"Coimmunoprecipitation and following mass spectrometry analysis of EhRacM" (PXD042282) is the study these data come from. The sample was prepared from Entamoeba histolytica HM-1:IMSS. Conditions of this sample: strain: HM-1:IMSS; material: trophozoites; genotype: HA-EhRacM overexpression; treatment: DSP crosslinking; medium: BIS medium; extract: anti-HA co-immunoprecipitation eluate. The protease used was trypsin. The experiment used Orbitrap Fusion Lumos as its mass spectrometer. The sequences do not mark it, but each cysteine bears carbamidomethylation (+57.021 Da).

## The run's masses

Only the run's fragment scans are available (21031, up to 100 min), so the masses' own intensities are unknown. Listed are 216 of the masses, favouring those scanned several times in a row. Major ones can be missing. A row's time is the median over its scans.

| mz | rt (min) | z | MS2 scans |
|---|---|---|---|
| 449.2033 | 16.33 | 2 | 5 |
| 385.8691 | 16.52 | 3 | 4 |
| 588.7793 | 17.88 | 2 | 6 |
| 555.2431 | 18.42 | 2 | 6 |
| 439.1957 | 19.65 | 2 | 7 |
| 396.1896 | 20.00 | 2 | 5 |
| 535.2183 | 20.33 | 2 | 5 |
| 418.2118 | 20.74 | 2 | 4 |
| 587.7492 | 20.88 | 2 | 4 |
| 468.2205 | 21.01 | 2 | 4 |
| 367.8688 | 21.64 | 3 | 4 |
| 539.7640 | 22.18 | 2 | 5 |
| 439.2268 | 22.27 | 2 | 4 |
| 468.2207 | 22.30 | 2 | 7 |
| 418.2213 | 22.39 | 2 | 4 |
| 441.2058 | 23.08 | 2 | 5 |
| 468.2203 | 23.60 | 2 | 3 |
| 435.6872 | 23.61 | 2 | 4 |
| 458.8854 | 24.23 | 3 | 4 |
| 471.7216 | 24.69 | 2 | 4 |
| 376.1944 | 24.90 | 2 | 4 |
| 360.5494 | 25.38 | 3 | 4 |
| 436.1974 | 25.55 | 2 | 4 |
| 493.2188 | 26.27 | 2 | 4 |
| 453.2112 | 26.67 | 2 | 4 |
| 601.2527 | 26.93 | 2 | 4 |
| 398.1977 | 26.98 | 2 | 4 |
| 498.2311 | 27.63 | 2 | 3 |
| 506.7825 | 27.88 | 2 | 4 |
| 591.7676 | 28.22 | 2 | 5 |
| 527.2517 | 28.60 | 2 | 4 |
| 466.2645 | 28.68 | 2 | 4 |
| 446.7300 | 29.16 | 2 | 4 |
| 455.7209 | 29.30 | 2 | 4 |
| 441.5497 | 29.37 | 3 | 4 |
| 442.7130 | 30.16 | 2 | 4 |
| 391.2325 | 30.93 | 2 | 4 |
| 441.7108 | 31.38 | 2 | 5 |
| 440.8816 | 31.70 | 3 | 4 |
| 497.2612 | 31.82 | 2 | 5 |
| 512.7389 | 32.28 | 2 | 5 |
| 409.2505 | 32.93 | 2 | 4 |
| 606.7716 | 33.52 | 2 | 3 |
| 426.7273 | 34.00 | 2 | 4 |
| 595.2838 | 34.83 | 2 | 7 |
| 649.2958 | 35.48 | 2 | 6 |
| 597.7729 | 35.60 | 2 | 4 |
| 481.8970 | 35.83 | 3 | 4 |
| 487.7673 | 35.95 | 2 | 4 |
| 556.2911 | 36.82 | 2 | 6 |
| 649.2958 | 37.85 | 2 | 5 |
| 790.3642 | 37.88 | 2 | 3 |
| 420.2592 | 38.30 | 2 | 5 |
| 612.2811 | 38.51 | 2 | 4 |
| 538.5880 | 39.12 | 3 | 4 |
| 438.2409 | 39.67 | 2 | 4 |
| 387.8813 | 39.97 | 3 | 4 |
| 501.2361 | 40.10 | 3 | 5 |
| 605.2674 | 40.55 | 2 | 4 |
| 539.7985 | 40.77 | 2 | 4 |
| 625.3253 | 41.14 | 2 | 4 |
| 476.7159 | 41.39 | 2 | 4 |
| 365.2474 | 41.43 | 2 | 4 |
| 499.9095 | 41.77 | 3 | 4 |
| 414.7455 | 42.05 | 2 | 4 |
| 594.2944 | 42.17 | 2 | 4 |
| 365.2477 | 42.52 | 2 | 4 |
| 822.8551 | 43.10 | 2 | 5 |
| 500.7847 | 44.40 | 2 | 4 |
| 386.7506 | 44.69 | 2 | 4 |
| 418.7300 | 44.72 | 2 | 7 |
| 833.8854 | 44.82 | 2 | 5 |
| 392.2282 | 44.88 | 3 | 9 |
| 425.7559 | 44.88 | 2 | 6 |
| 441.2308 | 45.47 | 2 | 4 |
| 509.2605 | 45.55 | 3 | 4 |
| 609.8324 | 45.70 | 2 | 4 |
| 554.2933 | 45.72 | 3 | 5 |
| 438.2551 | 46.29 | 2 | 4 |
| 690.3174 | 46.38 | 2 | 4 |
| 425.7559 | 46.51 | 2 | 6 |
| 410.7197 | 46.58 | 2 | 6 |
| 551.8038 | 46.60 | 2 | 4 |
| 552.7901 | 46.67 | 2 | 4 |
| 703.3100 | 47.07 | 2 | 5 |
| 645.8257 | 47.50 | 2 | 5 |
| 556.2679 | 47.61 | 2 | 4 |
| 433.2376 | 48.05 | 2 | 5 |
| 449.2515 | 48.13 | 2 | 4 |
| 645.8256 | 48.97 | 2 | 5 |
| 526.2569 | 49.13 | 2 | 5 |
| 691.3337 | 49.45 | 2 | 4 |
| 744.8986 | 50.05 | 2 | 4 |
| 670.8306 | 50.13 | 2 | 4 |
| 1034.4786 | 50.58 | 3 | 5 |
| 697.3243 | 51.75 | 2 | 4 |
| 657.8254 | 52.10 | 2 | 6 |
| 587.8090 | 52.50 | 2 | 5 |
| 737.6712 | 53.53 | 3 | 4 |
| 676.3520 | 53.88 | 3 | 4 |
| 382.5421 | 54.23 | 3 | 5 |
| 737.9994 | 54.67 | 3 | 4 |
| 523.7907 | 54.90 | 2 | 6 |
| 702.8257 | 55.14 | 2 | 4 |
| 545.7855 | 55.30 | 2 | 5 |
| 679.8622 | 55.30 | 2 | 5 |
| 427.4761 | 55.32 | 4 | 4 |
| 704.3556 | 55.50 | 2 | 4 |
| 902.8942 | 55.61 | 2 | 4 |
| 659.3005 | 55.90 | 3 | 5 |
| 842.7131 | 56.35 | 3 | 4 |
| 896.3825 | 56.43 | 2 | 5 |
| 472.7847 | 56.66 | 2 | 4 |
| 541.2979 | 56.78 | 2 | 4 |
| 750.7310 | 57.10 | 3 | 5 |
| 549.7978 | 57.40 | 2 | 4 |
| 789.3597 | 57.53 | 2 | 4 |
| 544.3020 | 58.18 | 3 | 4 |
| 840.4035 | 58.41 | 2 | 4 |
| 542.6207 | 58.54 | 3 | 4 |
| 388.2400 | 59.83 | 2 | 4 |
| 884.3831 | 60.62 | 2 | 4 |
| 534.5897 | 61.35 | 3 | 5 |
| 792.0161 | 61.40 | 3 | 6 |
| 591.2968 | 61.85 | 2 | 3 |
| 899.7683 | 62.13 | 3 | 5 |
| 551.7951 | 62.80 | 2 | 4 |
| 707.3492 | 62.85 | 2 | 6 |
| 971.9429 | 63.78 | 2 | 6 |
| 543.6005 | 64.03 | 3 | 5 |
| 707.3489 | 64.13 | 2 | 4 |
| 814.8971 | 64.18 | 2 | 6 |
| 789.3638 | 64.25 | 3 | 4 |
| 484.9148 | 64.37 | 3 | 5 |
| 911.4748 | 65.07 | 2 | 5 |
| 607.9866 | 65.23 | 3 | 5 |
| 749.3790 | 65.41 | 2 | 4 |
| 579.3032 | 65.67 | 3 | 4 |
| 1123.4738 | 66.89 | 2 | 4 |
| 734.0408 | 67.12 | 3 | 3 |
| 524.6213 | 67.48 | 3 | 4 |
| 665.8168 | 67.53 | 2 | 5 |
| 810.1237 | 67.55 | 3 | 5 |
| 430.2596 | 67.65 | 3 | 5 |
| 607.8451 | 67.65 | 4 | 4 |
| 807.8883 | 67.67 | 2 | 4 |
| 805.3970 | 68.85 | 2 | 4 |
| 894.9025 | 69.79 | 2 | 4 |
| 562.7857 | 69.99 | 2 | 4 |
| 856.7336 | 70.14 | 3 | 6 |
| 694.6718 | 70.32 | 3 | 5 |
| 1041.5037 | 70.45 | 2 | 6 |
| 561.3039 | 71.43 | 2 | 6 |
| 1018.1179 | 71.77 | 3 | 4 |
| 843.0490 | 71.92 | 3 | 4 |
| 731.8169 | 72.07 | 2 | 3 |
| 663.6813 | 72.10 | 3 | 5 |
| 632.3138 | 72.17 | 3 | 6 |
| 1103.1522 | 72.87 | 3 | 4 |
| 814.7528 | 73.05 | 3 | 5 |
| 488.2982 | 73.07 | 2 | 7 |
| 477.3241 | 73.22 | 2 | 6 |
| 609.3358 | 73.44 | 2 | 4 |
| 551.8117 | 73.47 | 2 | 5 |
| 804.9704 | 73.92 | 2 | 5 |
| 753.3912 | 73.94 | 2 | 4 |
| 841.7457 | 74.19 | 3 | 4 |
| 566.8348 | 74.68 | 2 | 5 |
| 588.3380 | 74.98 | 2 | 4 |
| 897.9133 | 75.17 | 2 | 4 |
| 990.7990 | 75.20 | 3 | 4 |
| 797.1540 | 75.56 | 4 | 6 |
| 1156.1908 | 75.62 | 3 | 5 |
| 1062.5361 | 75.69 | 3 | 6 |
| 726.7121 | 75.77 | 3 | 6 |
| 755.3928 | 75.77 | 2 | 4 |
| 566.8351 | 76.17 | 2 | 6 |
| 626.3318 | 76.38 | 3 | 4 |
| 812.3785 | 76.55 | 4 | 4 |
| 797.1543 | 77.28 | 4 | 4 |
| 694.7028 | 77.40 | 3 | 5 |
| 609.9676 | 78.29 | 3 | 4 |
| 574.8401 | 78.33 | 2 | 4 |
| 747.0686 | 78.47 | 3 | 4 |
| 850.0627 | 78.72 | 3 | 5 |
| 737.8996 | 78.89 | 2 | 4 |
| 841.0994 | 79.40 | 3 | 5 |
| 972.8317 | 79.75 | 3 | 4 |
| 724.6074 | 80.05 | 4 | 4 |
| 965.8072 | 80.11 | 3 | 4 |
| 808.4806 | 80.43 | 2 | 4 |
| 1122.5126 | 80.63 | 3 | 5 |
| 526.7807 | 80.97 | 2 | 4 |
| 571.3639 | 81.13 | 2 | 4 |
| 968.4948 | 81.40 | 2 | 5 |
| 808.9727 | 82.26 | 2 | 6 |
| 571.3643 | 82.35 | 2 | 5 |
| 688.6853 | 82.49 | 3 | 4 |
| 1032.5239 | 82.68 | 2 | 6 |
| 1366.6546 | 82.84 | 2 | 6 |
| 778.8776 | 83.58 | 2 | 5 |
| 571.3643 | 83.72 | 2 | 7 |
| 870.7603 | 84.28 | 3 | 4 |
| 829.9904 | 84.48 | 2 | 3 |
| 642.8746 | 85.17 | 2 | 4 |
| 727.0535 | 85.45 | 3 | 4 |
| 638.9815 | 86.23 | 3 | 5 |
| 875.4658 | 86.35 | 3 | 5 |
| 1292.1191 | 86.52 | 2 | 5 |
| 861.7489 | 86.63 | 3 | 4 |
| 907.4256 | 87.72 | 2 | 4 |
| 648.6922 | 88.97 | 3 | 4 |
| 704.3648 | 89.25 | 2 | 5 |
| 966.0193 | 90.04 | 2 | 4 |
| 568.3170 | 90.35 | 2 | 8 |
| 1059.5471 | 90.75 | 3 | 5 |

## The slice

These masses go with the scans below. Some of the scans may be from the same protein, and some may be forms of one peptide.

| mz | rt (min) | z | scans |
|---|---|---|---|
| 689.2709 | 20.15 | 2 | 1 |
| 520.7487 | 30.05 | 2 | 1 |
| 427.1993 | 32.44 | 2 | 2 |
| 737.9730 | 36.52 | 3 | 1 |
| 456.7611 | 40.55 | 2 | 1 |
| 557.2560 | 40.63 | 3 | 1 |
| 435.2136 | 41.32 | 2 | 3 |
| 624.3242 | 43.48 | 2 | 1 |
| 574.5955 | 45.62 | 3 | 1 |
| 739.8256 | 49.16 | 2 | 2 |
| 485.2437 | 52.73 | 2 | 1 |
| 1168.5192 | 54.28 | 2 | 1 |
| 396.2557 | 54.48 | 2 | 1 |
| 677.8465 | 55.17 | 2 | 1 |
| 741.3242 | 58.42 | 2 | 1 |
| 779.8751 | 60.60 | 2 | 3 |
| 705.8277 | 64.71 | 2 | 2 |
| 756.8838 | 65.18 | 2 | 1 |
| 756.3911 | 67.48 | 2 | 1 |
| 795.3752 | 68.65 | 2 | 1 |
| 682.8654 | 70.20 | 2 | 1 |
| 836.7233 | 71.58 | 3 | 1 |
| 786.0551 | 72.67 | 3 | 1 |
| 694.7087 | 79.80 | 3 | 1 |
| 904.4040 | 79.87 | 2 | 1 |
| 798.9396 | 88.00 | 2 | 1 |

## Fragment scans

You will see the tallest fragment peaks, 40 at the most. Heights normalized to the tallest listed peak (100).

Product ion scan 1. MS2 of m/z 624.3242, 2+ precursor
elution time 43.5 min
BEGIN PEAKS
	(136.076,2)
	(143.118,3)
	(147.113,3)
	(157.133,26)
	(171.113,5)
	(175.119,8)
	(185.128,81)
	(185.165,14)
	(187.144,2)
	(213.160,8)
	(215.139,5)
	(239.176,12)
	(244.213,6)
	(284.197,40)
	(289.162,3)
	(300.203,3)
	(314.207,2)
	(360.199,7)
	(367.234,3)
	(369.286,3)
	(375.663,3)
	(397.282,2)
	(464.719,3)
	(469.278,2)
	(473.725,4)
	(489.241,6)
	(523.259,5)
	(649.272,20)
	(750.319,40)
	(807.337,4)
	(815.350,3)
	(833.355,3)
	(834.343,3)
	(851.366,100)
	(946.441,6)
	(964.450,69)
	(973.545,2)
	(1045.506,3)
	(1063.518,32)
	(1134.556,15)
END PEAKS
ID: IAVLTTCEANR [99%]
Identified fragments:
* 143.118 = int AV-CO
* 157.133 = a2
* 171.113 = int AV
* 175.119 = y1
* 185.128 = b2
* 185.165 = int VL-CO
* 187.144 = int LT-CO
* 213.160 = int VL
* 215.139 = int LT
* 284.197 = b3
* 289.162 = y2
* 314.207 = int VLT
* 360.199 = y3
* 369.286 = a4
* 375.663 = y6^2
* 397.282 = b4
* 473.725 = y8-H2O^2
* 489.241 = y4
* 523.259 = y9-H2O^2
* 649.272 = y5
* 750.319 = y6
* 833.355 = y7-H2O
* 834.343 = y7-NH3
* 851.366 = y7
* 946.441 = y8-H2O
* 964.450 = y8
* 1045.506 = y9-H2O
* 1063.518 = y9
* 1134.556 = y10

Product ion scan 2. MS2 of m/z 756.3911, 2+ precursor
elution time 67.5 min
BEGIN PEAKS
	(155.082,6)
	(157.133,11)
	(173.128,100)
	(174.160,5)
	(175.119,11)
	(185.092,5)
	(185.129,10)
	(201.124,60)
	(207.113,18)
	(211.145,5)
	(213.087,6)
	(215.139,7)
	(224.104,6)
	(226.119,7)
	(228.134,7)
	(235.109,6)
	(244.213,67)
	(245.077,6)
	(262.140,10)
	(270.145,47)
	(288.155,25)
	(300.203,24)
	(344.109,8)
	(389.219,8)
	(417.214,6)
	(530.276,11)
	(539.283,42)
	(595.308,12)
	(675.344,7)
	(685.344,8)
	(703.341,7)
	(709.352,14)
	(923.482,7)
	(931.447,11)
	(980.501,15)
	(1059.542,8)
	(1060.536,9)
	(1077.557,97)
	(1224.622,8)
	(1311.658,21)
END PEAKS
ID: TVSFPGTINGYIDK [99%]
Identified fragments:
* 155.082 = int PG
* 173.128 = a2
* 201.124 = b2
* 207.113 = int SF-CO
* 215.139 = int TI
* 228.134 = int IN
* 235.109 = int SF
* 262.140 = y2
* 270.145 = b3-H2O
* 288.155 = b3
* 417.214 = b4-H2O
* 530.276 = y10-H2O^2
* 539.283 = y10^2
* 595.308 = y5
* 709.352 = y6
* 923.482 = y8
* 980.501 = y9
* 1059.542 = y10-H2O
* 1060.536 = y10-NH3
* 1077.557 = y10
* 1224.622 = y11
* 1311.658 = y12

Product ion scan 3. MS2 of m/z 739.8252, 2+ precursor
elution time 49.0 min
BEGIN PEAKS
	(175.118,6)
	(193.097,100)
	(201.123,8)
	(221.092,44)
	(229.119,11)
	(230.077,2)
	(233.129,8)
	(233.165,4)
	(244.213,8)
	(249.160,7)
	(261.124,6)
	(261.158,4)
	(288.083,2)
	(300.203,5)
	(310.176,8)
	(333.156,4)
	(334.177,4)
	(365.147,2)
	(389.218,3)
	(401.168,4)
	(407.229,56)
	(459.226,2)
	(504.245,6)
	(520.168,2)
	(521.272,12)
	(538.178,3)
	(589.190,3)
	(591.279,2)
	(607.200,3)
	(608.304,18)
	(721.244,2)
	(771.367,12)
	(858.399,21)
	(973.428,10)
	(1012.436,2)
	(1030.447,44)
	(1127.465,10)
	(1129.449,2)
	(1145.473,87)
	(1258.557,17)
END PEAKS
ID: GYIDGDSYSNPYK [99%]
Identified fragments:
* 193.097 = a2
* 201.123 = int ID-CO
* 221.092 = b2
* 229.119 = int ID
* 233.129 = int PY-CO
* 261.124 = int PY
* 288.083 = int DGD
* 310.176 = y2
* 334.177 = b3
* 365.147 = int YSN
* 389.218 = y3-H2O
* 401.168 = int IDGD
* 407.229 = y3
* 504.245 = y4-NH3
* 521.272 = y4
* 591.279 = y5-NH3
* 608.304 = y5
* 771.367 = y6
* 858.399 = y7
* 973.428 = y8
* 1012.436 = y9-H2O
* 1030.447 = y9
* 1127.465 = y10-H2O
* 1145.473 = y10
* 1258.557 = y11

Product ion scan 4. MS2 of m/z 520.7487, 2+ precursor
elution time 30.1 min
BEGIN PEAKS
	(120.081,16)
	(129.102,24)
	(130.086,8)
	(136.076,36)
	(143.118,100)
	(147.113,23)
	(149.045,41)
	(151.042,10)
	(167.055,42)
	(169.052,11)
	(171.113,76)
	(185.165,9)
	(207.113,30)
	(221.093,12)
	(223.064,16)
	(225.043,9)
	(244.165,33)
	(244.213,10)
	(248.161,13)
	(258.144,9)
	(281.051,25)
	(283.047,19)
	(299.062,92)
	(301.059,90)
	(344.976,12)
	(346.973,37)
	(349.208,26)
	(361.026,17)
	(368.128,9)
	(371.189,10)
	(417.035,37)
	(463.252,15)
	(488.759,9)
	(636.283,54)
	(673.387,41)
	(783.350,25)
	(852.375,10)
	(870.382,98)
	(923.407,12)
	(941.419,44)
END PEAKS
ID: VASFDGDTTK [99%]
Identified fragments:
* 120.081 = immonium F
* 129.102 = y1-H2O
* 130.086 = y1-NH3
* 143.118 = a2
* 147.113 = y1
* 171.113 = b2
* 248.161 = y2
* 258.144 = b3
* 349.208 = y3
* 636.283 = y6
* 783.350 = y7
* 852.375 = y8-H2O
* 870.382 = y8
* 923.407 = y9-H2O
* 941.419 = y9

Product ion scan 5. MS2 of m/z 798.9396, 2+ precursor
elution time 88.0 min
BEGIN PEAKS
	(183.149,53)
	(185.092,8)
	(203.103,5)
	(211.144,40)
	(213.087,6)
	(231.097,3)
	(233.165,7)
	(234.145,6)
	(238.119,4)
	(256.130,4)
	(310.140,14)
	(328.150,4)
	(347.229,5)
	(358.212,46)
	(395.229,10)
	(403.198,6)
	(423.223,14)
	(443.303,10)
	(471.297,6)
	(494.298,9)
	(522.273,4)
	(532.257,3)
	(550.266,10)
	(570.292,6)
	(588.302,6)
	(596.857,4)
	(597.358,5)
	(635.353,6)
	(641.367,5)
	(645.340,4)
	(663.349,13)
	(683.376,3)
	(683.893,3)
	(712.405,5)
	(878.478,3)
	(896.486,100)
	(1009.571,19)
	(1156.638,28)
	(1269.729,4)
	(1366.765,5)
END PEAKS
ID: ETPIFIPSAFFLSK [99%]
Identified fragments:
* 183.149 = int PI-CO
* 185.092 = int PS
* 203.103 = a2
* 211.144 = int PI
* 213.087 = b2-H2O
* 231.097 = b2
* 234.145 = y2
* 238.119 = int PSA-H2O
* 256.130 = int PSA
* 310.140 = b3-H2O
* 328.150 = b3
* 347.229 = y3
* 358.212 = int PIF
* 403.198 = int PSAF
* 423.223 = b4-H2O
* 471.297 = int PIFI
* 494.298 = y4
* 550.266 = int PSAFF
* 570.292 = b5-H2O
* 588.302 = b5
* 641.367 = y5
* 663.349 = int PSAFFL
* 683.376 = b6-H2O
* 683.893 = y12^2
* 712.405 = y6
* 878.478 = y8-H2O
* 896.486 = y8
* 1009.571 = y9
* 1156.638 = y10
* 1269.729 = y11
* 1366.765 = y12

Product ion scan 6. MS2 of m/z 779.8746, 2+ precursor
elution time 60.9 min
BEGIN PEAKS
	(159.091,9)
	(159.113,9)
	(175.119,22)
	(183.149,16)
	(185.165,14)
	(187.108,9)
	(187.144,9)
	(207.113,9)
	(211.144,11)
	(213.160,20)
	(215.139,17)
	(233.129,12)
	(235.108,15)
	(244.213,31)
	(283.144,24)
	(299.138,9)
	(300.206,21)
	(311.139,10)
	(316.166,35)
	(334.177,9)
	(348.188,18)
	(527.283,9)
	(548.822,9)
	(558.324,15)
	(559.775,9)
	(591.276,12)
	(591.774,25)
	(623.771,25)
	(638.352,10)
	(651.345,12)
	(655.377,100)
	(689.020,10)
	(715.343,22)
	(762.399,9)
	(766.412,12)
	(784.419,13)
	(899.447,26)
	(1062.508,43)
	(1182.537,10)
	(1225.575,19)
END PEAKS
ID: VSFYYDEPPINSK [99%]
Identified fragments:
* 159.113 = a2
* 183.149 = int PI-CO
* 187.108 = b2
* 207.113 = int SF-CO
* 211.144 = int PI
* 235.108 = int SF
* 283.144 = int FY-CO
* 311.139 = int FY
* 316.166 = b3-H2O
* 334.177 = b3
* 348.188 = y3
* 558.324 = y5
* 638.352 = y6-NH3
* 655.377 = y6
* 766.412 = y7-H2O
* 784.419 = y7
* 899.447 = y8
* 1062.508 = y9
* 1225.575 = y10

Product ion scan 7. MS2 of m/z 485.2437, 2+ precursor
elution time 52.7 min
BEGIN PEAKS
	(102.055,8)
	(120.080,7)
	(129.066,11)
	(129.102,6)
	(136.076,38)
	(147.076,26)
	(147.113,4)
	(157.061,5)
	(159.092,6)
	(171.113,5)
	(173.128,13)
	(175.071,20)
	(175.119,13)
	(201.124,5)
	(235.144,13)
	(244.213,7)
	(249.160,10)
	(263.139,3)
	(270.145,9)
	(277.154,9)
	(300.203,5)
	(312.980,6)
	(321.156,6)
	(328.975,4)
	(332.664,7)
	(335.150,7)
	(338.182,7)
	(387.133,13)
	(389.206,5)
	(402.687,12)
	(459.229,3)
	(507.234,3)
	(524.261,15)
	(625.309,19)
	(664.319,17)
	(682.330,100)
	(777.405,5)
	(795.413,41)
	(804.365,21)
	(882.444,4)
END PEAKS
ID: SSLGTWYR [99%]
Identified fragments:
* 136.076 = immonium Y
* 147.076 = a2
* 157.061 = b2-H2O
* 159.092 = immonium W
* 171.113 = int LG
* 173.128 = int SL-CO
* 175.071 = b2
* 175.119 = y1
* 201.124 = int SL
* 270.145 = b3-H2O
* 321.156 = y2-NH3
* 332.664 = y5-H2O^2
* 338.182 = y2
* 389.206 = y6-H2O^2
* 507.234 = y3-NH3
* 524.261 = y3
* 625.309 = y4
* 664.319 = y5-H2O
* 682.330 = y5
* 777.405 = y6-H2O
* 795.413 = y6
* 882.444 = y7

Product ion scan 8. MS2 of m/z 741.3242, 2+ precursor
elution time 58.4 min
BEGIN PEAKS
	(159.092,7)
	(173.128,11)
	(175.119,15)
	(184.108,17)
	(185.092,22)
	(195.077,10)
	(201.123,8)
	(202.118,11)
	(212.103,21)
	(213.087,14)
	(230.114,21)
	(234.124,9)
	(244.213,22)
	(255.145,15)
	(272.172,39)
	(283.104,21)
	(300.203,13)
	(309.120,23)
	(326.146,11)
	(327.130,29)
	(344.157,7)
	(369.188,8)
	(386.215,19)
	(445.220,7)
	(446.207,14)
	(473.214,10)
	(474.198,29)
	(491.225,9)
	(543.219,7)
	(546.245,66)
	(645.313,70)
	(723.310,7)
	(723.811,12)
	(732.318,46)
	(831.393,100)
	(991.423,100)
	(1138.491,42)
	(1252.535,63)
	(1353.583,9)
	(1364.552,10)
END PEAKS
ID: QTNFCWVCNPR [99%]
Identified fragments:
* 159.092 = immonium W
* 175.119 = y1
* 202.118 = a2
* 212.103 = b2-H2O
* 213.087 = b2-NH3
* 230.114 = b2
* 255.145 = y2-NH3
* 272.172 = y2
* 326.146 = b3-H2O
* 327.130 = b3-NH3
* 344.157 = b3
* 369.188 = y3-NH3
* 386.215 = y3
* 473.214 = b4-H2O
* 474.198 = b4-NH3
* 491.225 = b4
* 546.245 = y4
* 645.313 = y5
* 732.318 = precursor-H2O^2
* 831.393 = y6
* 991.423 = y7
* 1138.491 = y8
* 1252.535 = y9
* 1353.583 = y10

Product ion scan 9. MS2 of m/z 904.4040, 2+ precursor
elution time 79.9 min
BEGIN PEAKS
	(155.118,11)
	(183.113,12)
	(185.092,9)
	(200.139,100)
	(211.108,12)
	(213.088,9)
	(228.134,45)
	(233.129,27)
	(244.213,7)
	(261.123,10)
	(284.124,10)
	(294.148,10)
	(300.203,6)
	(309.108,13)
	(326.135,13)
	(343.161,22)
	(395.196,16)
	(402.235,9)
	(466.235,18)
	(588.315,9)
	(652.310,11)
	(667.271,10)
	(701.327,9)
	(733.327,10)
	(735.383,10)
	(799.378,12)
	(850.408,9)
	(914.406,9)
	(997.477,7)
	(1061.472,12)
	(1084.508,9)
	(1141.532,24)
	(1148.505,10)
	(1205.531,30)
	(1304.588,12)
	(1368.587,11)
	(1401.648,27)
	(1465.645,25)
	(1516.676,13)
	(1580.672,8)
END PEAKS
ID: NIDPYGSFDFWATM[+15.9949]K [99%]
Identified fragments:
* 185.092 = int DP-CO
* 200.139 = a2
* 211.108 = b2-NH3
* 213.088 = int DP
* 228.134 = b2
* 233.129 = int PY-CO
* 261.123 = int PY
* 294.148 = y2
* 326.135 = b3-NH3
* 343.161 = b3
* 395.196 = y3
* 402.235 = y4-CH4SO
* 466.235 = y4
* 588.315 = y5-CH4SO
* 652.310 = y5
* 667.271 = int PYGSFD
* 701.327 = y12-CH4SO^2
* 733.327 = y12^2
* 735.383 = y6-CH4SO
* 799.378 = y6
* 850.408 = y7-CH4SO
* 914.406 = y7
* 997.477 = y8-CH4SO
* 1061.472 = y8
* 1084.508 = y9-CH4SO
* 1141.532 = y10-CH4SO
* 1148.505 = y9
* 1205.531 = y10
* 1304.588 = y11-CH4SO
* 1368.587 = y11
* 1401.648 = y12-CH4SO
* 1465.645 = y12
* 1516.676 = y13-CH4SO
* 1580.672 = y13

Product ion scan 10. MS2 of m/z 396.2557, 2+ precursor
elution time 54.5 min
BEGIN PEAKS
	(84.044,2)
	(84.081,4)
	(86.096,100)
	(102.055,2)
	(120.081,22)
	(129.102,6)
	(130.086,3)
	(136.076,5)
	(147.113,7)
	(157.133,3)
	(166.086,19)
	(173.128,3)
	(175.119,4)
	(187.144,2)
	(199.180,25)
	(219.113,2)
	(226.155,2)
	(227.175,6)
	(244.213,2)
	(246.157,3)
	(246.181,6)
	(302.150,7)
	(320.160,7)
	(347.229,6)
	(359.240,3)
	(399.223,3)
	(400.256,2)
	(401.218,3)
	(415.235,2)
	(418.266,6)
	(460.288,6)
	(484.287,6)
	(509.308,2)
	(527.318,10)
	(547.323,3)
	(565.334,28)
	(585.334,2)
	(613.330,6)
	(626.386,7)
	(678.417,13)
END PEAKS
ID: ILFATVK [99%]
Identified fragments:
* 84.081 = immonium K-NH3
* 86.096 = immonium L/I
* 120.081 = immonium F
* 129.102 = y1-H2O
* 130.086 = y1-NH3
* 147.113 = y1
* 199.180 = a2
* 219.113 = int FA
* 227.175 = b2
* 246.181 = y2
* 302.150 = int FAT-H2O
* 320.160 = int FAT
* 347.229 = y3
* 400.256 = y4-H2O
* 418.266 = y4
* 547.323 = y5-H2O
* 565.334 = y5
* 678.417 = y6

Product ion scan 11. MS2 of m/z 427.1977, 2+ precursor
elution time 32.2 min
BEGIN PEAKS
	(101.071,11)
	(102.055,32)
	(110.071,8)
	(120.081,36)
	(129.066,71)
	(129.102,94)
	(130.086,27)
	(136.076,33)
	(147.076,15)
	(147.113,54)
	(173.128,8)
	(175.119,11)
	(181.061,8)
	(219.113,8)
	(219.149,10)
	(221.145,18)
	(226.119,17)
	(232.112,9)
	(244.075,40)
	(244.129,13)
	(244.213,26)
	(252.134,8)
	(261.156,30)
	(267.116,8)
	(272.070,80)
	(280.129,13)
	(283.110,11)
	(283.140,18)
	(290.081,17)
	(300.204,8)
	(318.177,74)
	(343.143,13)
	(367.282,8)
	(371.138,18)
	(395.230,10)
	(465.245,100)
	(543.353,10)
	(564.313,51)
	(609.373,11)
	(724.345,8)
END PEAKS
ID: ECVFGNK [99%]
Identified fragments:
* 102.055 = a1
* 120.081 = immonium F
* 129.102 = y1-H2O
* 130.086 = y1-NH3
* 147.113 = y1
* 244.129 = y2-NH3
* 261.156 = y2
* 272.070 = b2-H2O
* 290.081 = b2
* 318.177 = y3
* 371.138 = b3-H2O
* 465.245 = y4
* 564.313 = y5
* 724.345 = y6

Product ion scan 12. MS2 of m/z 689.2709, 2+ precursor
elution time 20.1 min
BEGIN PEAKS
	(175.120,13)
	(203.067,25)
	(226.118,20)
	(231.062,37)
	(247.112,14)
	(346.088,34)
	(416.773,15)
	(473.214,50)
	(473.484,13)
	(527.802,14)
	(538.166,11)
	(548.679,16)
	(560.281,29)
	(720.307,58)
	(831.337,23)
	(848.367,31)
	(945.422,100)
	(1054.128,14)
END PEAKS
ID: DDDSPQCGEQAR [99%]
Identified fragments:
* 175.120 = y1
* 203.067 = a2
* 226.118 = int PQ
* 231.062 = b2
* 346.088 = b3
* 473.214 = y8^2
* 560.281 = y5
* 720.307 = y6
* 831.337 = y7-NH3
* 848.367 = y7
* 945.422 = y8

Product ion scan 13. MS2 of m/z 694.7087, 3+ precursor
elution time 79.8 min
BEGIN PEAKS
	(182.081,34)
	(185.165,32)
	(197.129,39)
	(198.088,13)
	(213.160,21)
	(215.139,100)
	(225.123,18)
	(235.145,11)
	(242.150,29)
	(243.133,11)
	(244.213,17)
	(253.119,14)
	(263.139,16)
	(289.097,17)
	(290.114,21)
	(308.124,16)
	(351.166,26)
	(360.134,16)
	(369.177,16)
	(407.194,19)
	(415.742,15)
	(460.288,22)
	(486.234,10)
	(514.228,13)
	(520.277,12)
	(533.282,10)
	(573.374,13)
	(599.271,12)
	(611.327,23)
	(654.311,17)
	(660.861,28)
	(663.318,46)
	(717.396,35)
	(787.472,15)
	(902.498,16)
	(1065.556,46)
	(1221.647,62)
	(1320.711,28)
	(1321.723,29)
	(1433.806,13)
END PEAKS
ID: EIGSYVIVGVYDDVIANKK [99%]
Identified fragments:
* 185.165 = int VI-CO
* 213.160 = int VI
* 215.139 = a2
* 225.123 = b2-H2O
* 235.145 = int YV-CO
* 243.133 = b2
* 263.139 = int YV
* 290.114 = int GSY-H2O
* 308.124 = int GSY
* 369.177 = b4-H2O
* 407.194 = int GSYV
* 460.288 = y4
* 533.282 = y9^2
* 573.374 = y5
* 611.327 = y11^2
* 660.861 = y12^2
* 717.396 = y13^2
* 787.472 = y7
* 902.498 = y8
* 1065.556 = y9
* 1221.647 = y11
* 1320.711 = y12
* 1321.723 = y12 iso1
* 1433.806 = y13

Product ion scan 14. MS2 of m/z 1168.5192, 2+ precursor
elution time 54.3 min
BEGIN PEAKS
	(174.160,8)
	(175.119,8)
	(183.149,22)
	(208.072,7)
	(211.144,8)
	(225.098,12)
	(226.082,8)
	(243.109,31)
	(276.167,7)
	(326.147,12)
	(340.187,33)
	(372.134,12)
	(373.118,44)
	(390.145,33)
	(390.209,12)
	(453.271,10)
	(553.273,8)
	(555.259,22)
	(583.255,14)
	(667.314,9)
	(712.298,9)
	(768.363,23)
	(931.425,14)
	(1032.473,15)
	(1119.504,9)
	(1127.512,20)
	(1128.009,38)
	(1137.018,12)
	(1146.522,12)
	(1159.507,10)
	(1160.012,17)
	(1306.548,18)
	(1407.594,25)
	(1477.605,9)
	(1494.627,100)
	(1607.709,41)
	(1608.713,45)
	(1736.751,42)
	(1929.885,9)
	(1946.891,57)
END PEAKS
ID: QNM[+15.9949]PIEISTCNTYTNYNTR [99%]
Identified fragments:
* 175.119 = y1
* 183.149 = int PI-CO
* 211.144 = int PI
* 225.098 = b2-H2O
* 226.082 = b2-NH3
* 243.109 = b2
* 276.167 = y2
* 326.147 = b3-CH4SO
* 340.187 = int PIE
* 372.134 = b3-H2O
* 373.118 = b3-NH3
* 390.145 = b3
* 390.209 = y3
* 453.271 = int PIEI
* 553.273 = y4
* 583.255 = b5-NH3
* 667.314 = y5
* 712.298 = b6-NH3
* 768.363 = y6
* 931.425 = y7
* 1032.473 = y8
* 1146.522 = y9
* 1159.507 = precursor-H2O^2
* 1160.012 = precursor-NH3^2
* 1306.548 = y10
* 1407.594 = y11
* 1477.605 = y12-NH3
* 1494.627 = y12
* 1607.709 = y13
* 1608.713 = y13 iso1
* 1736.751 = y14
* 1946.891 = y16

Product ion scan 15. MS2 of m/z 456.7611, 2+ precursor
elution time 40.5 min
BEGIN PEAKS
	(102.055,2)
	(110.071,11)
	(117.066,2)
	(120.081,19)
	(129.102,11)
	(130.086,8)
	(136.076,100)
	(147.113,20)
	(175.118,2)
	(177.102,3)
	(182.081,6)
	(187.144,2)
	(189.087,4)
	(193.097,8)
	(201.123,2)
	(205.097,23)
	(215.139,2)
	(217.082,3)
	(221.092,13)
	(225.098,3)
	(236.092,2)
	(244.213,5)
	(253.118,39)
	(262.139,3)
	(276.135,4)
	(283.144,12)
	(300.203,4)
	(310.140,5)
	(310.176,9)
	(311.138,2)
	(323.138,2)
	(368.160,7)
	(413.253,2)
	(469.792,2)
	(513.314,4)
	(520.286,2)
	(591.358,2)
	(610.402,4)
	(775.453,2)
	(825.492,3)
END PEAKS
ID: HSILSIDK [90%]
Identified fragments:
* 110.071 = immonium H
* 129.102 = y1-H2O
* 130.086 = y1-NH3
* 147.113 = y1
* 225.098 = b2
* 262.139 = y2
* 520.286 = b5-H2O
* 775.453 = y7

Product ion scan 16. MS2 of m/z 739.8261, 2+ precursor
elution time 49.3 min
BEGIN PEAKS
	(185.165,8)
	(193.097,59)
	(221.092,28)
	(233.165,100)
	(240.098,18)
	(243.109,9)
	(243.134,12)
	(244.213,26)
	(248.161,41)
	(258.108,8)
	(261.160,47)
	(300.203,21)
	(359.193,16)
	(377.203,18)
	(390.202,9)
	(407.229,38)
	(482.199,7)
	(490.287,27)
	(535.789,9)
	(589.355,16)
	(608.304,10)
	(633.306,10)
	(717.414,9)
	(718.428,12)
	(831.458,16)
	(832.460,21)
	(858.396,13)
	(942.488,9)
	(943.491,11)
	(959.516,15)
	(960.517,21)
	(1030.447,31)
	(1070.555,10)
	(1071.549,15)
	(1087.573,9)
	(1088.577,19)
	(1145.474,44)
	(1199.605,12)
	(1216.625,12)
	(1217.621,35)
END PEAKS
The same precursor as scan 3 and at about the same time. Shared peaks include that scan's b2, y3, y5, y7, y9 and y10.
ID: GYIDGDSYSNPYK [99%]
Identified fragments:
* 193.097 = a2
* 221.092 = b2
* 390.202 = y3-NH3
* 407.229 = y3
* 608.304 = y5
* 858.396 = y7
* 1030.447 = y9
* 1145.474 = y10

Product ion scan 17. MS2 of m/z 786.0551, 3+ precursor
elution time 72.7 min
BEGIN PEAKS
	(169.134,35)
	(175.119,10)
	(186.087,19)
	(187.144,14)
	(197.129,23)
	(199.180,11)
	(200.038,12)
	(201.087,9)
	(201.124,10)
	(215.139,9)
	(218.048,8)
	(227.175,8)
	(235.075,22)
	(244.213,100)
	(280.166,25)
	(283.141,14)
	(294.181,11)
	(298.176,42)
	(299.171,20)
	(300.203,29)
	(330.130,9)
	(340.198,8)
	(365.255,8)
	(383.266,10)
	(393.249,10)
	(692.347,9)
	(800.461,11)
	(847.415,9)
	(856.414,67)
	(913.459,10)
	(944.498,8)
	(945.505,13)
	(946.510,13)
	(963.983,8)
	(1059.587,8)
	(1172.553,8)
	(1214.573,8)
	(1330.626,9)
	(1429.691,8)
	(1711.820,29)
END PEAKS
ID: SM[+15.9949]PVTIPGQVGTHSFYGTWFK [90%]
Identified fragments:
* 235.075 = b2
* 280.166 = int PVT-H2O
* 283.141 = int PGQ
* 294.181 = y2
* 298.176 = int PVT
* 847.415 = y15-H2O^2
* 856.414 = y15^2
* 1172.553 = y9
* 1330.626 = y11
* 1429.691 = y12
* 1711.820 = y15

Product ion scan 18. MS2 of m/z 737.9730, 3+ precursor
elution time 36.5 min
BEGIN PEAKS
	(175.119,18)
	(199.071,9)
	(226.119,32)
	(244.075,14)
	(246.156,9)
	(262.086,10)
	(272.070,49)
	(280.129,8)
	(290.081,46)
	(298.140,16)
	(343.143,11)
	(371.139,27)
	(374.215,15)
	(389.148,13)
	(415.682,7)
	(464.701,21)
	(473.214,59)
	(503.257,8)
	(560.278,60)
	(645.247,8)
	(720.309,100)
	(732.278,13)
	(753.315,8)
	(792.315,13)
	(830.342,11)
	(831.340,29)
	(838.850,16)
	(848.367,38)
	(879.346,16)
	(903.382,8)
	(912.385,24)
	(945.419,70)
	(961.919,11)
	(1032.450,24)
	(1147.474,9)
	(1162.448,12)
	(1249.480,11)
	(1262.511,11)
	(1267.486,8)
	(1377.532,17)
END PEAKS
Compared with scan 12, the neutral mass is about 834.37 Da heavier. Recurring here: scan 12's y1, y5, y6, y7, y8 and y8^2.
ID: ECVFGNKDDDSPQCGEQAR [99%]
Identified fragments:
* 175.119 = y1
* 226.119 = int PQ
* 246.156 = y2
* 262.086 = a2
* 272.070 = b2-H2O
* 290.081 = b2
* 371.139 = b3-H2O
* 374.215 = y3
* 389.148 = b3
* 415.682 = y7-H2O^2
* 464.701 = y8-NH3^2
* 473.214 = y8^2
* 503.257 = y4
* 560.278 = y5
* 720.309 = y6
* 753.315 = y13^2
* 831.340 = y7-NH3
* 838.850 = y15^2
* 848.367 = y7
* 903.382 = y16-H2O^2
* 912.385 = y16^2
* 945.419 = y8
* 961.919 = y17^2
* 1032.450 = y9
* 1147.474 = y10
* 1162.448 = b10-H2O
* 1249.480 = b11-H2O
* 1262.511 = y11
* 1267.486 = b11
* 1377.532 = y12

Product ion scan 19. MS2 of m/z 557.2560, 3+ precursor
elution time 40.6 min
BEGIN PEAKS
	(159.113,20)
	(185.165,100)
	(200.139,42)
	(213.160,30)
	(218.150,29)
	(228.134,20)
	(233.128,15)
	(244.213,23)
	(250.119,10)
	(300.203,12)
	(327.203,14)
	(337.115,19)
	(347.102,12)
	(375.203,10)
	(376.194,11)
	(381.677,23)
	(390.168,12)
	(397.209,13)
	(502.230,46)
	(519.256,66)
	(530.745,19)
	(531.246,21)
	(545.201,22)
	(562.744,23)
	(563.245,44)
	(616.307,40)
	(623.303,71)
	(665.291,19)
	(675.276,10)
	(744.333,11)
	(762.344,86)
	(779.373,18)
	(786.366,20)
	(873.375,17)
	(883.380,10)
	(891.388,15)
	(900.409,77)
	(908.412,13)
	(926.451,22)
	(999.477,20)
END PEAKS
ID: KFENPYEPTCADAK [90%]
Identified fragments:
* 200.139 = y2-H2O
* 218.150 = y2
* 347.102 = int CAD
* 381.677 = y7^2
* 390.168 = int PYE
* 502.230 = b4-NH3
* 519.256 = b4
* 545.201 = int PTCAD
* 616.307 = b5
* 665.291 = y6
* 744.333 = y7-H2O
* 762.344 = y7
* 779.373 = b6
* 873.375 = y8-H2O
* 891.388 = y8
* 908.412 = b7
Likely co-fragmented peptide: IVNYPESYK/2 at m/z 556.79, with b2 213.160, b3 327.203, y3 397.209, y5 623.303, y6 786.366, y7 900.409, y8 999.477

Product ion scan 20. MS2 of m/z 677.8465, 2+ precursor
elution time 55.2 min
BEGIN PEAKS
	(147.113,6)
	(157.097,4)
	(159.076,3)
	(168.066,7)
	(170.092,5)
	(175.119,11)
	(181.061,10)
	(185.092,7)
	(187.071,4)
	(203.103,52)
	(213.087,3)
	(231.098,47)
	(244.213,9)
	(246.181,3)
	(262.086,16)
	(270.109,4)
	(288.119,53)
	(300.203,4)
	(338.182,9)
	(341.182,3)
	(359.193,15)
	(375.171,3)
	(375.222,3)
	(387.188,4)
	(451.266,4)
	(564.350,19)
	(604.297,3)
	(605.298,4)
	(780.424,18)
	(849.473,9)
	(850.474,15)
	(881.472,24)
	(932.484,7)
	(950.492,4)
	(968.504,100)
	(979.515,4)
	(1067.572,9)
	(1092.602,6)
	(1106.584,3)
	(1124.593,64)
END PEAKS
ID: TEGVSTTDLIYR [99%]
Identified fragments:
* 157.097 = int GV
* 159.076 = int EG-CO
* 175.119 = y1
* 187.071 = int EG
* 203.103 = a2
* 213.087 = b2-H2O
* 231.098 = b2
* 270.109 = b3-H2O
* 288.119 = b3
* 338.182 = y2
* 359.193 = a4
* 387.188 = b4
* 451.266 = y3
* 564.350 = y4
* 780.424 = y6
* 881.472 = y7
* 950.492 = y8-H2O
* 968.504 = y8
* 1067.572 = y9
* 1106.584 = y10-H2O
* 1124.593 = y10

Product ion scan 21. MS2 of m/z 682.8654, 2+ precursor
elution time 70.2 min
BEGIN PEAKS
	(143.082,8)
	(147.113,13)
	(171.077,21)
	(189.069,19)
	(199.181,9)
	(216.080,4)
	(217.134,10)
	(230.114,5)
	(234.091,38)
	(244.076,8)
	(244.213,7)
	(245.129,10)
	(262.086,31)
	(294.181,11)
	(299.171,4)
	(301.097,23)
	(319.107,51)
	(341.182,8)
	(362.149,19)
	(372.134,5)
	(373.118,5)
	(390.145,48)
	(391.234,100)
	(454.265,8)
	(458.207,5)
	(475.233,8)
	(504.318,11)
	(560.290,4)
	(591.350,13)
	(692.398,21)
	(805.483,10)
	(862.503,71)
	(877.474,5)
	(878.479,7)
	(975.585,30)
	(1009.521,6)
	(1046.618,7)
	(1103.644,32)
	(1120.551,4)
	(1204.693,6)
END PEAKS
ID: CTGAIGITSLPFK [99%]
Identified fragments:
* 147.113 = y1
* 217.134 = int PF-CO
* 230.114 = int TGA
* 234.091 = a2
* 244.076 = b2-H2O
* 245.129 = int PF
* 262.086 = b2
* 294.181 = y2
* 299.171 = int GAIG
* 301.097 = b3-H2O
* 319.107 = b3
* 362.149 = a4
* 372.134 = b4-H2O
* 390.145 = b4
* 391.234 = y3
* 504.318 = y4
* 591.350 = y5
* 692.398 = y6
* 805.483 = y7
* 862.503 = y8
* 975.585 = y9
* 1046.618 = y10
* 1103.644 = y11
* 1204.693 = y12

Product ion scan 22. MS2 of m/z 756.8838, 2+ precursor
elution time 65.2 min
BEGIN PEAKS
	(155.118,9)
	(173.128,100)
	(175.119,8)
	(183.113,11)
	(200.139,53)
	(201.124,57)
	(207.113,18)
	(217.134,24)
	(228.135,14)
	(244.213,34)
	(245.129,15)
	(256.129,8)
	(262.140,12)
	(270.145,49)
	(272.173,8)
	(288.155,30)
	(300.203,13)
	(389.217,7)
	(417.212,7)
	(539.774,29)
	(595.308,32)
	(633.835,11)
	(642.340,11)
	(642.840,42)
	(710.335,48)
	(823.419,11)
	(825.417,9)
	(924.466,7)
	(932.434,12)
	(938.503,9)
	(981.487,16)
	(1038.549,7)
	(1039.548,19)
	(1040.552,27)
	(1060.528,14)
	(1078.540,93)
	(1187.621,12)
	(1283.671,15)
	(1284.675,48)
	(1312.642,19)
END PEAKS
Relative to scan 2, the neutral mass is about 0.99 Da heavier. Shared peaks include scan 2's b2, b3, y2 and y5. Shifted by that mass, divided by the ion's charge: that scan's y6 to 710.335, y8 to 924.466, y9 to 981.487, y10 to 1078.540, y10^2 to 539.774.
ID: TVSFPGTIN[+0.9840]GYIDK [99%]
Identified fragments:
* 173.128 = a2
* 183.113 = b2-H2O
* 201.124 = b2
* 217.134 = int FP-CO
* 245.129 = int FP
* 256.129 = int PGT
* 262.140 = y2
* 270.145 = b3-H2O
* 288.155 = b3
* 417.212 = b4-H2O
* 539.774 = y10^2
* 595.308 = y5
* 710.335 = y6
* 823.419 = y7
* 924.466 = y8
* 981.487 = y9
* 1060.528 = y10-H2O
* 1078.540 = y10
* 1312.642 = y12

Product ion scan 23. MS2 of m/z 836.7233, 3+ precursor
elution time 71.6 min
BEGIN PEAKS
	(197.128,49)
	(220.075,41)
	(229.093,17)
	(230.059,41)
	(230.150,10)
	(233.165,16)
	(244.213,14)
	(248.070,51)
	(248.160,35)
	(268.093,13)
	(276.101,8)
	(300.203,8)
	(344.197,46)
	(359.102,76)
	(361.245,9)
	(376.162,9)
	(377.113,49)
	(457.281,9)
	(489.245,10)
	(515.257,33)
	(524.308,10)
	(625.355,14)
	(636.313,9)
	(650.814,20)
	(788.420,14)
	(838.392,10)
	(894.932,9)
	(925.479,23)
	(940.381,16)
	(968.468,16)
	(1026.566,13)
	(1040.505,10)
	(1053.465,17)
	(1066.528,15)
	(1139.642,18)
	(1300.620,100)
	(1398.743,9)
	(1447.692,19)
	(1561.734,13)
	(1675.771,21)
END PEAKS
ID: CSEPVFINNFPYDHYTYITK [99%]
Identified fragments:
* 197.128 = int PV
* 220.075 = a2
* 229.093 = int NN
* 230.059 = b2-H2O
* 230.150 = y2-H2O
* 248.070 = b2
* 248.160 = y2
* 344.197 = int PVF
* 359.102 = b3-H2O
* 361.245 = y3
* 376.162 = int NNF
* 377.113 = b3
* 457.281 = int PVFI
* 489.245 = int FINN
* 524.308 = y4
* 625.355 = y5
* 650.814 = y10^2
* 788.420 = y6
* 838.392 = y13^2
* 894.932 = y14^2
* 925.479 = y7
* 968.468 = y15^2
* 1040.505 = y8
* 1066.528 = y17^2
* 1300.620 = y10
* 1447.692 = y11
* 1561.734 = y12
* 1675.771 = y13

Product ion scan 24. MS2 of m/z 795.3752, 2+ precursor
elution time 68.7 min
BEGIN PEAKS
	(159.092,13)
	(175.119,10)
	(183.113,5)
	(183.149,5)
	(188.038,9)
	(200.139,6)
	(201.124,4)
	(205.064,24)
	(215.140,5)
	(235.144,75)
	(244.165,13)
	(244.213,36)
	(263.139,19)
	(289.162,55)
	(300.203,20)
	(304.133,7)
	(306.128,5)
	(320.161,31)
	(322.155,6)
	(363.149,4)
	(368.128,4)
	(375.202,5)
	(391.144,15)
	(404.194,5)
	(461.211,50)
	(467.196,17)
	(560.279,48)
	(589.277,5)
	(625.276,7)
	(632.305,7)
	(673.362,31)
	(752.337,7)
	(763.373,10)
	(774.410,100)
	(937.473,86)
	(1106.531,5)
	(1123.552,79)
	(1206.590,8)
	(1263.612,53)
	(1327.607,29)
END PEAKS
ID: YVGM[+15.9949]WYTIVGDGGR [99%]
Identified fragments:
* 159.092 = immonium W
* 175.119 = y1
* 205.064 = int GM[+15.9949]
* 215.140 = int TI
* 235.144 = a2
* 263.139 = b2
* 289.162 = y3
* 304.133 = int VGM[+15.9949]
* 320.161 = b3
* 391.144 = int GM[+15.9949]W
* 461.211 = y5
* 467.196 = b4
* 560.279 = y6
* 589.277 = b5-CH4SO
* 673.362 = y7
* 752.337 = b6-CH4SO
* 763.373 = precursor-CH4SO^2
* 774.410 = y8
* 937.473 = y9
* 1106.531 = y10-NH3
* 1123.552 = y10
* 1206.590 = y11-CH4SO
* 1263.612 = y12-CH4SO
* 1327.607 = y12

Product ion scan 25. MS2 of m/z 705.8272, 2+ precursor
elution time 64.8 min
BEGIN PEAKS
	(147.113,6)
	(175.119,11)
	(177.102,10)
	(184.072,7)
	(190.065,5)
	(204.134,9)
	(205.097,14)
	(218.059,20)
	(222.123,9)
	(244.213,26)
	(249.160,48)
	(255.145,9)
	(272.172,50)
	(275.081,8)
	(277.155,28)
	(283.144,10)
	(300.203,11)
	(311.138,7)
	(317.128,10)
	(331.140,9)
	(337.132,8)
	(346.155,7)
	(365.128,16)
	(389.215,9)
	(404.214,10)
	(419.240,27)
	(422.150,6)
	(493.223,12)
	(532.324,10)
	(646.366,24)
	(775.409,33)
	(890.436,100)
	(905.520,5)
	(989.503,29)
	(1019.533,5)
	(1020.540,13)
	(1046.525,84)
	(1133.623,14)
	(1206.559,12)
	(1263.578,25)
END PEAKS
ID: FGCGVDENLFPR [99%]
Identified fragments:
* 175.119 = y1
* 177.102 = a2
* 190.065 = int GC-CO
* 205.097 = b2
* 218.059 = int GC
* 255.145 = y2-NH3
* 272.172 = y2
* 275.081 = int GCG
* 317.128 = int CGV
* 337.132 = a3
* 365.128 = b3
* 419.240 = y3
* 422.150 = b4
* 532.324 = y4
* 646.366 = y5
* 775.409 = y6
* 890.436 = y7
* 989.503 = y8
* 1046.525 = y9
* 1206.559 = y10
* 1263.578 = y11

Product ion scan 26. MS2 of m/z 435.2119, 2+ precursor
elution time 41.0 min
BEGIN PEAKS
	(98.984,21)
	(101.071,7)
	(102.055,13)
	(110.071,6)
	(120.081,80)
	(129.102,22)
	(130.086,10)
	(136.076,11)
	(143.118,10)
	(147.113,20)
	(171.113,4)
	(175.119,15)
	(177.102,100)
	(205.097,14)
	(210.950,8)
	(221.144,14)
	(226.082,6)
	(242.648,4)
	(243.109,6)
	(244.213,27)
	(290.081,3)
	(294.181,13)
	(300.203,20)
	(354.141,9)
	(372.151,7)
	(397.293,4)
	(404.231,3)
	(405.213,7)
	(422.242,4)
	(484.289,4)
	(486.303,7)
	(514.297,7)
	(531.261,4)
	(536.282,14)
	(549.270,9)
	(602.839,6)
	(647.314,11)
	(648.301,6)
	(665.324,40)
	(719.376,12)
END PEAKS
ID: GFENQFK [99%]
Identified fragments:
* 101.071 = immonium Q
* 102.055 = immonium E
* 120.081 = immonium F
* 129.102 = y1-H2O
* 130.086 = y1-NH3
* 147.113 = y1
* 177.102 = a2
* 205.097 = b2
* 243.109 = int NQ
* 294.181 = y2
* 354.141 = int ENQ-H2O
* 372.151 = int ENQ
* 404.231 = y3-H2O
* 405.213 = y3-NH3
* 422.242 = y3
* 536.282 = y4
* 647.314 = y5-H2O
* 648.301 = y5-NH3
* 665.324 = y5

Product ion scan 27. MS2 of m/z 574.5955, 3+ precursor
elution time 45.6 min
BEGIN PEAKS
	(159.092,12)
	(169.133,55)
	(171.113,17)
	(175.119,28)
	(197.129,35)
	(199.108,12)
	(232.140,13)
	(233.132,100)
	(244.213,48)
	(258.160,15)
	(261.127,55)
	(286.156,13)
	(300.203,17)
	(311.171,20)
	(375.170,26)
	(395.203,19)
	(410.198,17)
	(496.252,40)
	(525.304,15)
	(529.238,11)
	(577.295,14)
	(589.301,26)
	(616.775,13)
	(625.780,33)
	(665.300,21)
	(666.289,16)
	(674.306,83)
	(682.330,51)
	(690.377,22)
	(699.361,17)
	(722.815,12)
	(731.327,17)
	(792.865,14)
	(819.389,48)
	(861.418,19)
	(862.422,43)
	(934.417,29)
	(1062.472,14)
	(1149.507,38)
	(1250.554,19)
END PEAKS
ID: M[+15.9949]LNPTSQDHWTGYR [99%]
Identified fragments:
* 159.092 = immonium W
* 171.113 = int PT-CO
* 175.119 = y1
* 197.129 = b2-CH4SO
* 199.108 = int PT
* 233.132 = a2
* 261.127 = b2
* 311.171 = b3-CH4SO
* 375.170 = b3
* 395.203 = y3
* 410.198 = y6^2
* 496.252 = y4
* 616.775 = y10-H2O^2
* 625.780 = y10^2
* 665.300 = y5-NH3
* 674.306 = y11^2
* 682.330 = y5
* 722.815 = y12-NH3^2
* 731.327 = y12^2
* 819.389 = y6
* 934.417 = y7
* 1062.472 = y8
* 1149.507 = y9
* 1250.554 = y10

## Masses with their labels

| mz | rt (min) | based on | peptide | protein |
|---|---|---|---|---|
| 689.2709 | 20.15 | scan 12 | DDDSPQCGEQAR | Uncharacterized protein (C4M1X3) |
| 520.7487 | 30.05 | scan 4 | VASFDGDTTK | Uncharacterized protein (C4M1X3) |
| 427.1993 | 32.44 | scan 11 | ECVFGNK | Uncharacterized protein (C4M1X3) |
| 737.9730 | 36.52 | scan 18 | ECVFGNKDDDSPQCGEQAR | Uncharacterized protein (C4M1X3) |
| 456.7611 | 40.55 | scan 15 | HSILSIDK | ethanolamine-phosphate cytidylyltransferase (C4M3N1) |
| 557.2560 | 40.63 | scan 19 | KFENPYEPTCADAK | Uncharacterized protein (C4M1X3) |
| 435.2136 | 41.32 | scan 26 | GFENQFK | ethanolamine-phosphate cytidylyltransferase (C4M3N1) |
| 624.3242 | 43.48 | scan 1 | IAVLTTCEANR | Uncharacterized protein (C4M1X3) |
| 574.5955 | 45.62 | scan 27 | M[+15.9949]LNPTSQDHWTGYR | ethanolamine-phosphate cytidylyltransferase (C4M3N1) |
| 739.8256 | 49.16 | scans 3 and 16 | GYIDGDSYSNPYK | Uncharacterized protein (C4M1X3) |
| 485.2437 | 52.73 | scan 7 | SSLGTWYR | Uncharacterized protein (C4M1X3) |
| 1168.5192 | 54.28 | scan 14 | QNM[+15.9949]PIEISTCNTYTNYNTR | Uncharacterized protein (C4M1X3) |
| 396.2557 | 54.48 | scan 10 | ILFATVK | Uncharacterized protein (C4M1X3) |
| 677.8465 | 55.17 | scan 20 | TEGVSTTDLIYR | ethanolamine-phosphate cytidylyltransferase (C4M3N1) |
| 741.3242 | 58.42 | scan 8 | QTNFCWVCNPR | Uncharacterized protein (C4M1X3) |
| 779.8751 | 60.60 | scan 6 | VSFYYDEPPINSK | Uncharacterized protein (C4M1X3) |
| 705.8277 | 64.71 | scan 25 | FGCGVDENLFPR | Uncharacterized protein (C4M1X3) |
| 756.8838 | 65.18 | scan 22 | TVSFPGTIN[+0.9840]GYIDK | Uncharacterized protein (C4M1X3) |
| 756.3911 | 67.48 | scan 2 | TVSFPGTINGYIDK | Uncharacterized protein (C4M1X3) |
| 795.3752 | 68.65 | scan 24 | YVGM[+15.9949]WYTIVGDGGR | Uncharacterized protein (C4M1X3) |
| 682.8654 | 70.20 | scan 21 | CTGAIGITSLPFK | Uncharacterized protein (C4M1X3) |
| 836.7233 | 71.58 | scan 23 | CSEPVFINNFPYDHYTYITK | Uncharacterized protein (C4M1X3) |
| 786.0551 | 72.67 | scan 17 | SM[+15.9949]PVTIPGQVGTHSFYGTWFK | Uncharacterized protein (C4M1X3) |
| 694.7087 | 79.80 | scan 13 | EIGSYVIVGVYDDVIANKK | ethanolamine-phosphate cytidylyltransferase (C4M3N1) |
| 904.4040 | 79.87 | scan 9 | NIDPYGSFDFWATM[+15.9949]K | Uncharacterized protein (C4M1X3) |
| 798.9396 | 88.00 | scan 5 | ETPIFIPSAFFLSK | Uncharacterized protein (C4M1X3) |

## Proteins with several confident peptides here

- Scans 1, 2, 3, 4, 5, 6, 7, 8, 9, 10, 11, 12, 14, 16, 17, 18, 19, 21, 22, 23, 24 and 25: 20 peptides of Uncharacterized protein (EHI_164800, C4M1X3). These scans cover residues 37-69, 79-108, 163-211, 304-316, 336-349, 542-548, 553-580, 656-674, 705-737, 751-758 and 853-866 of its 904 residues.
- Scans 13, 15, 20, 26 and 27: 5 peptides of ethanolamine-phosphate cytidylyltransferase (EHI_140590, C4M3N1). These scans cover residues 7-13, 148-181 and 221-239 of its 341 residues.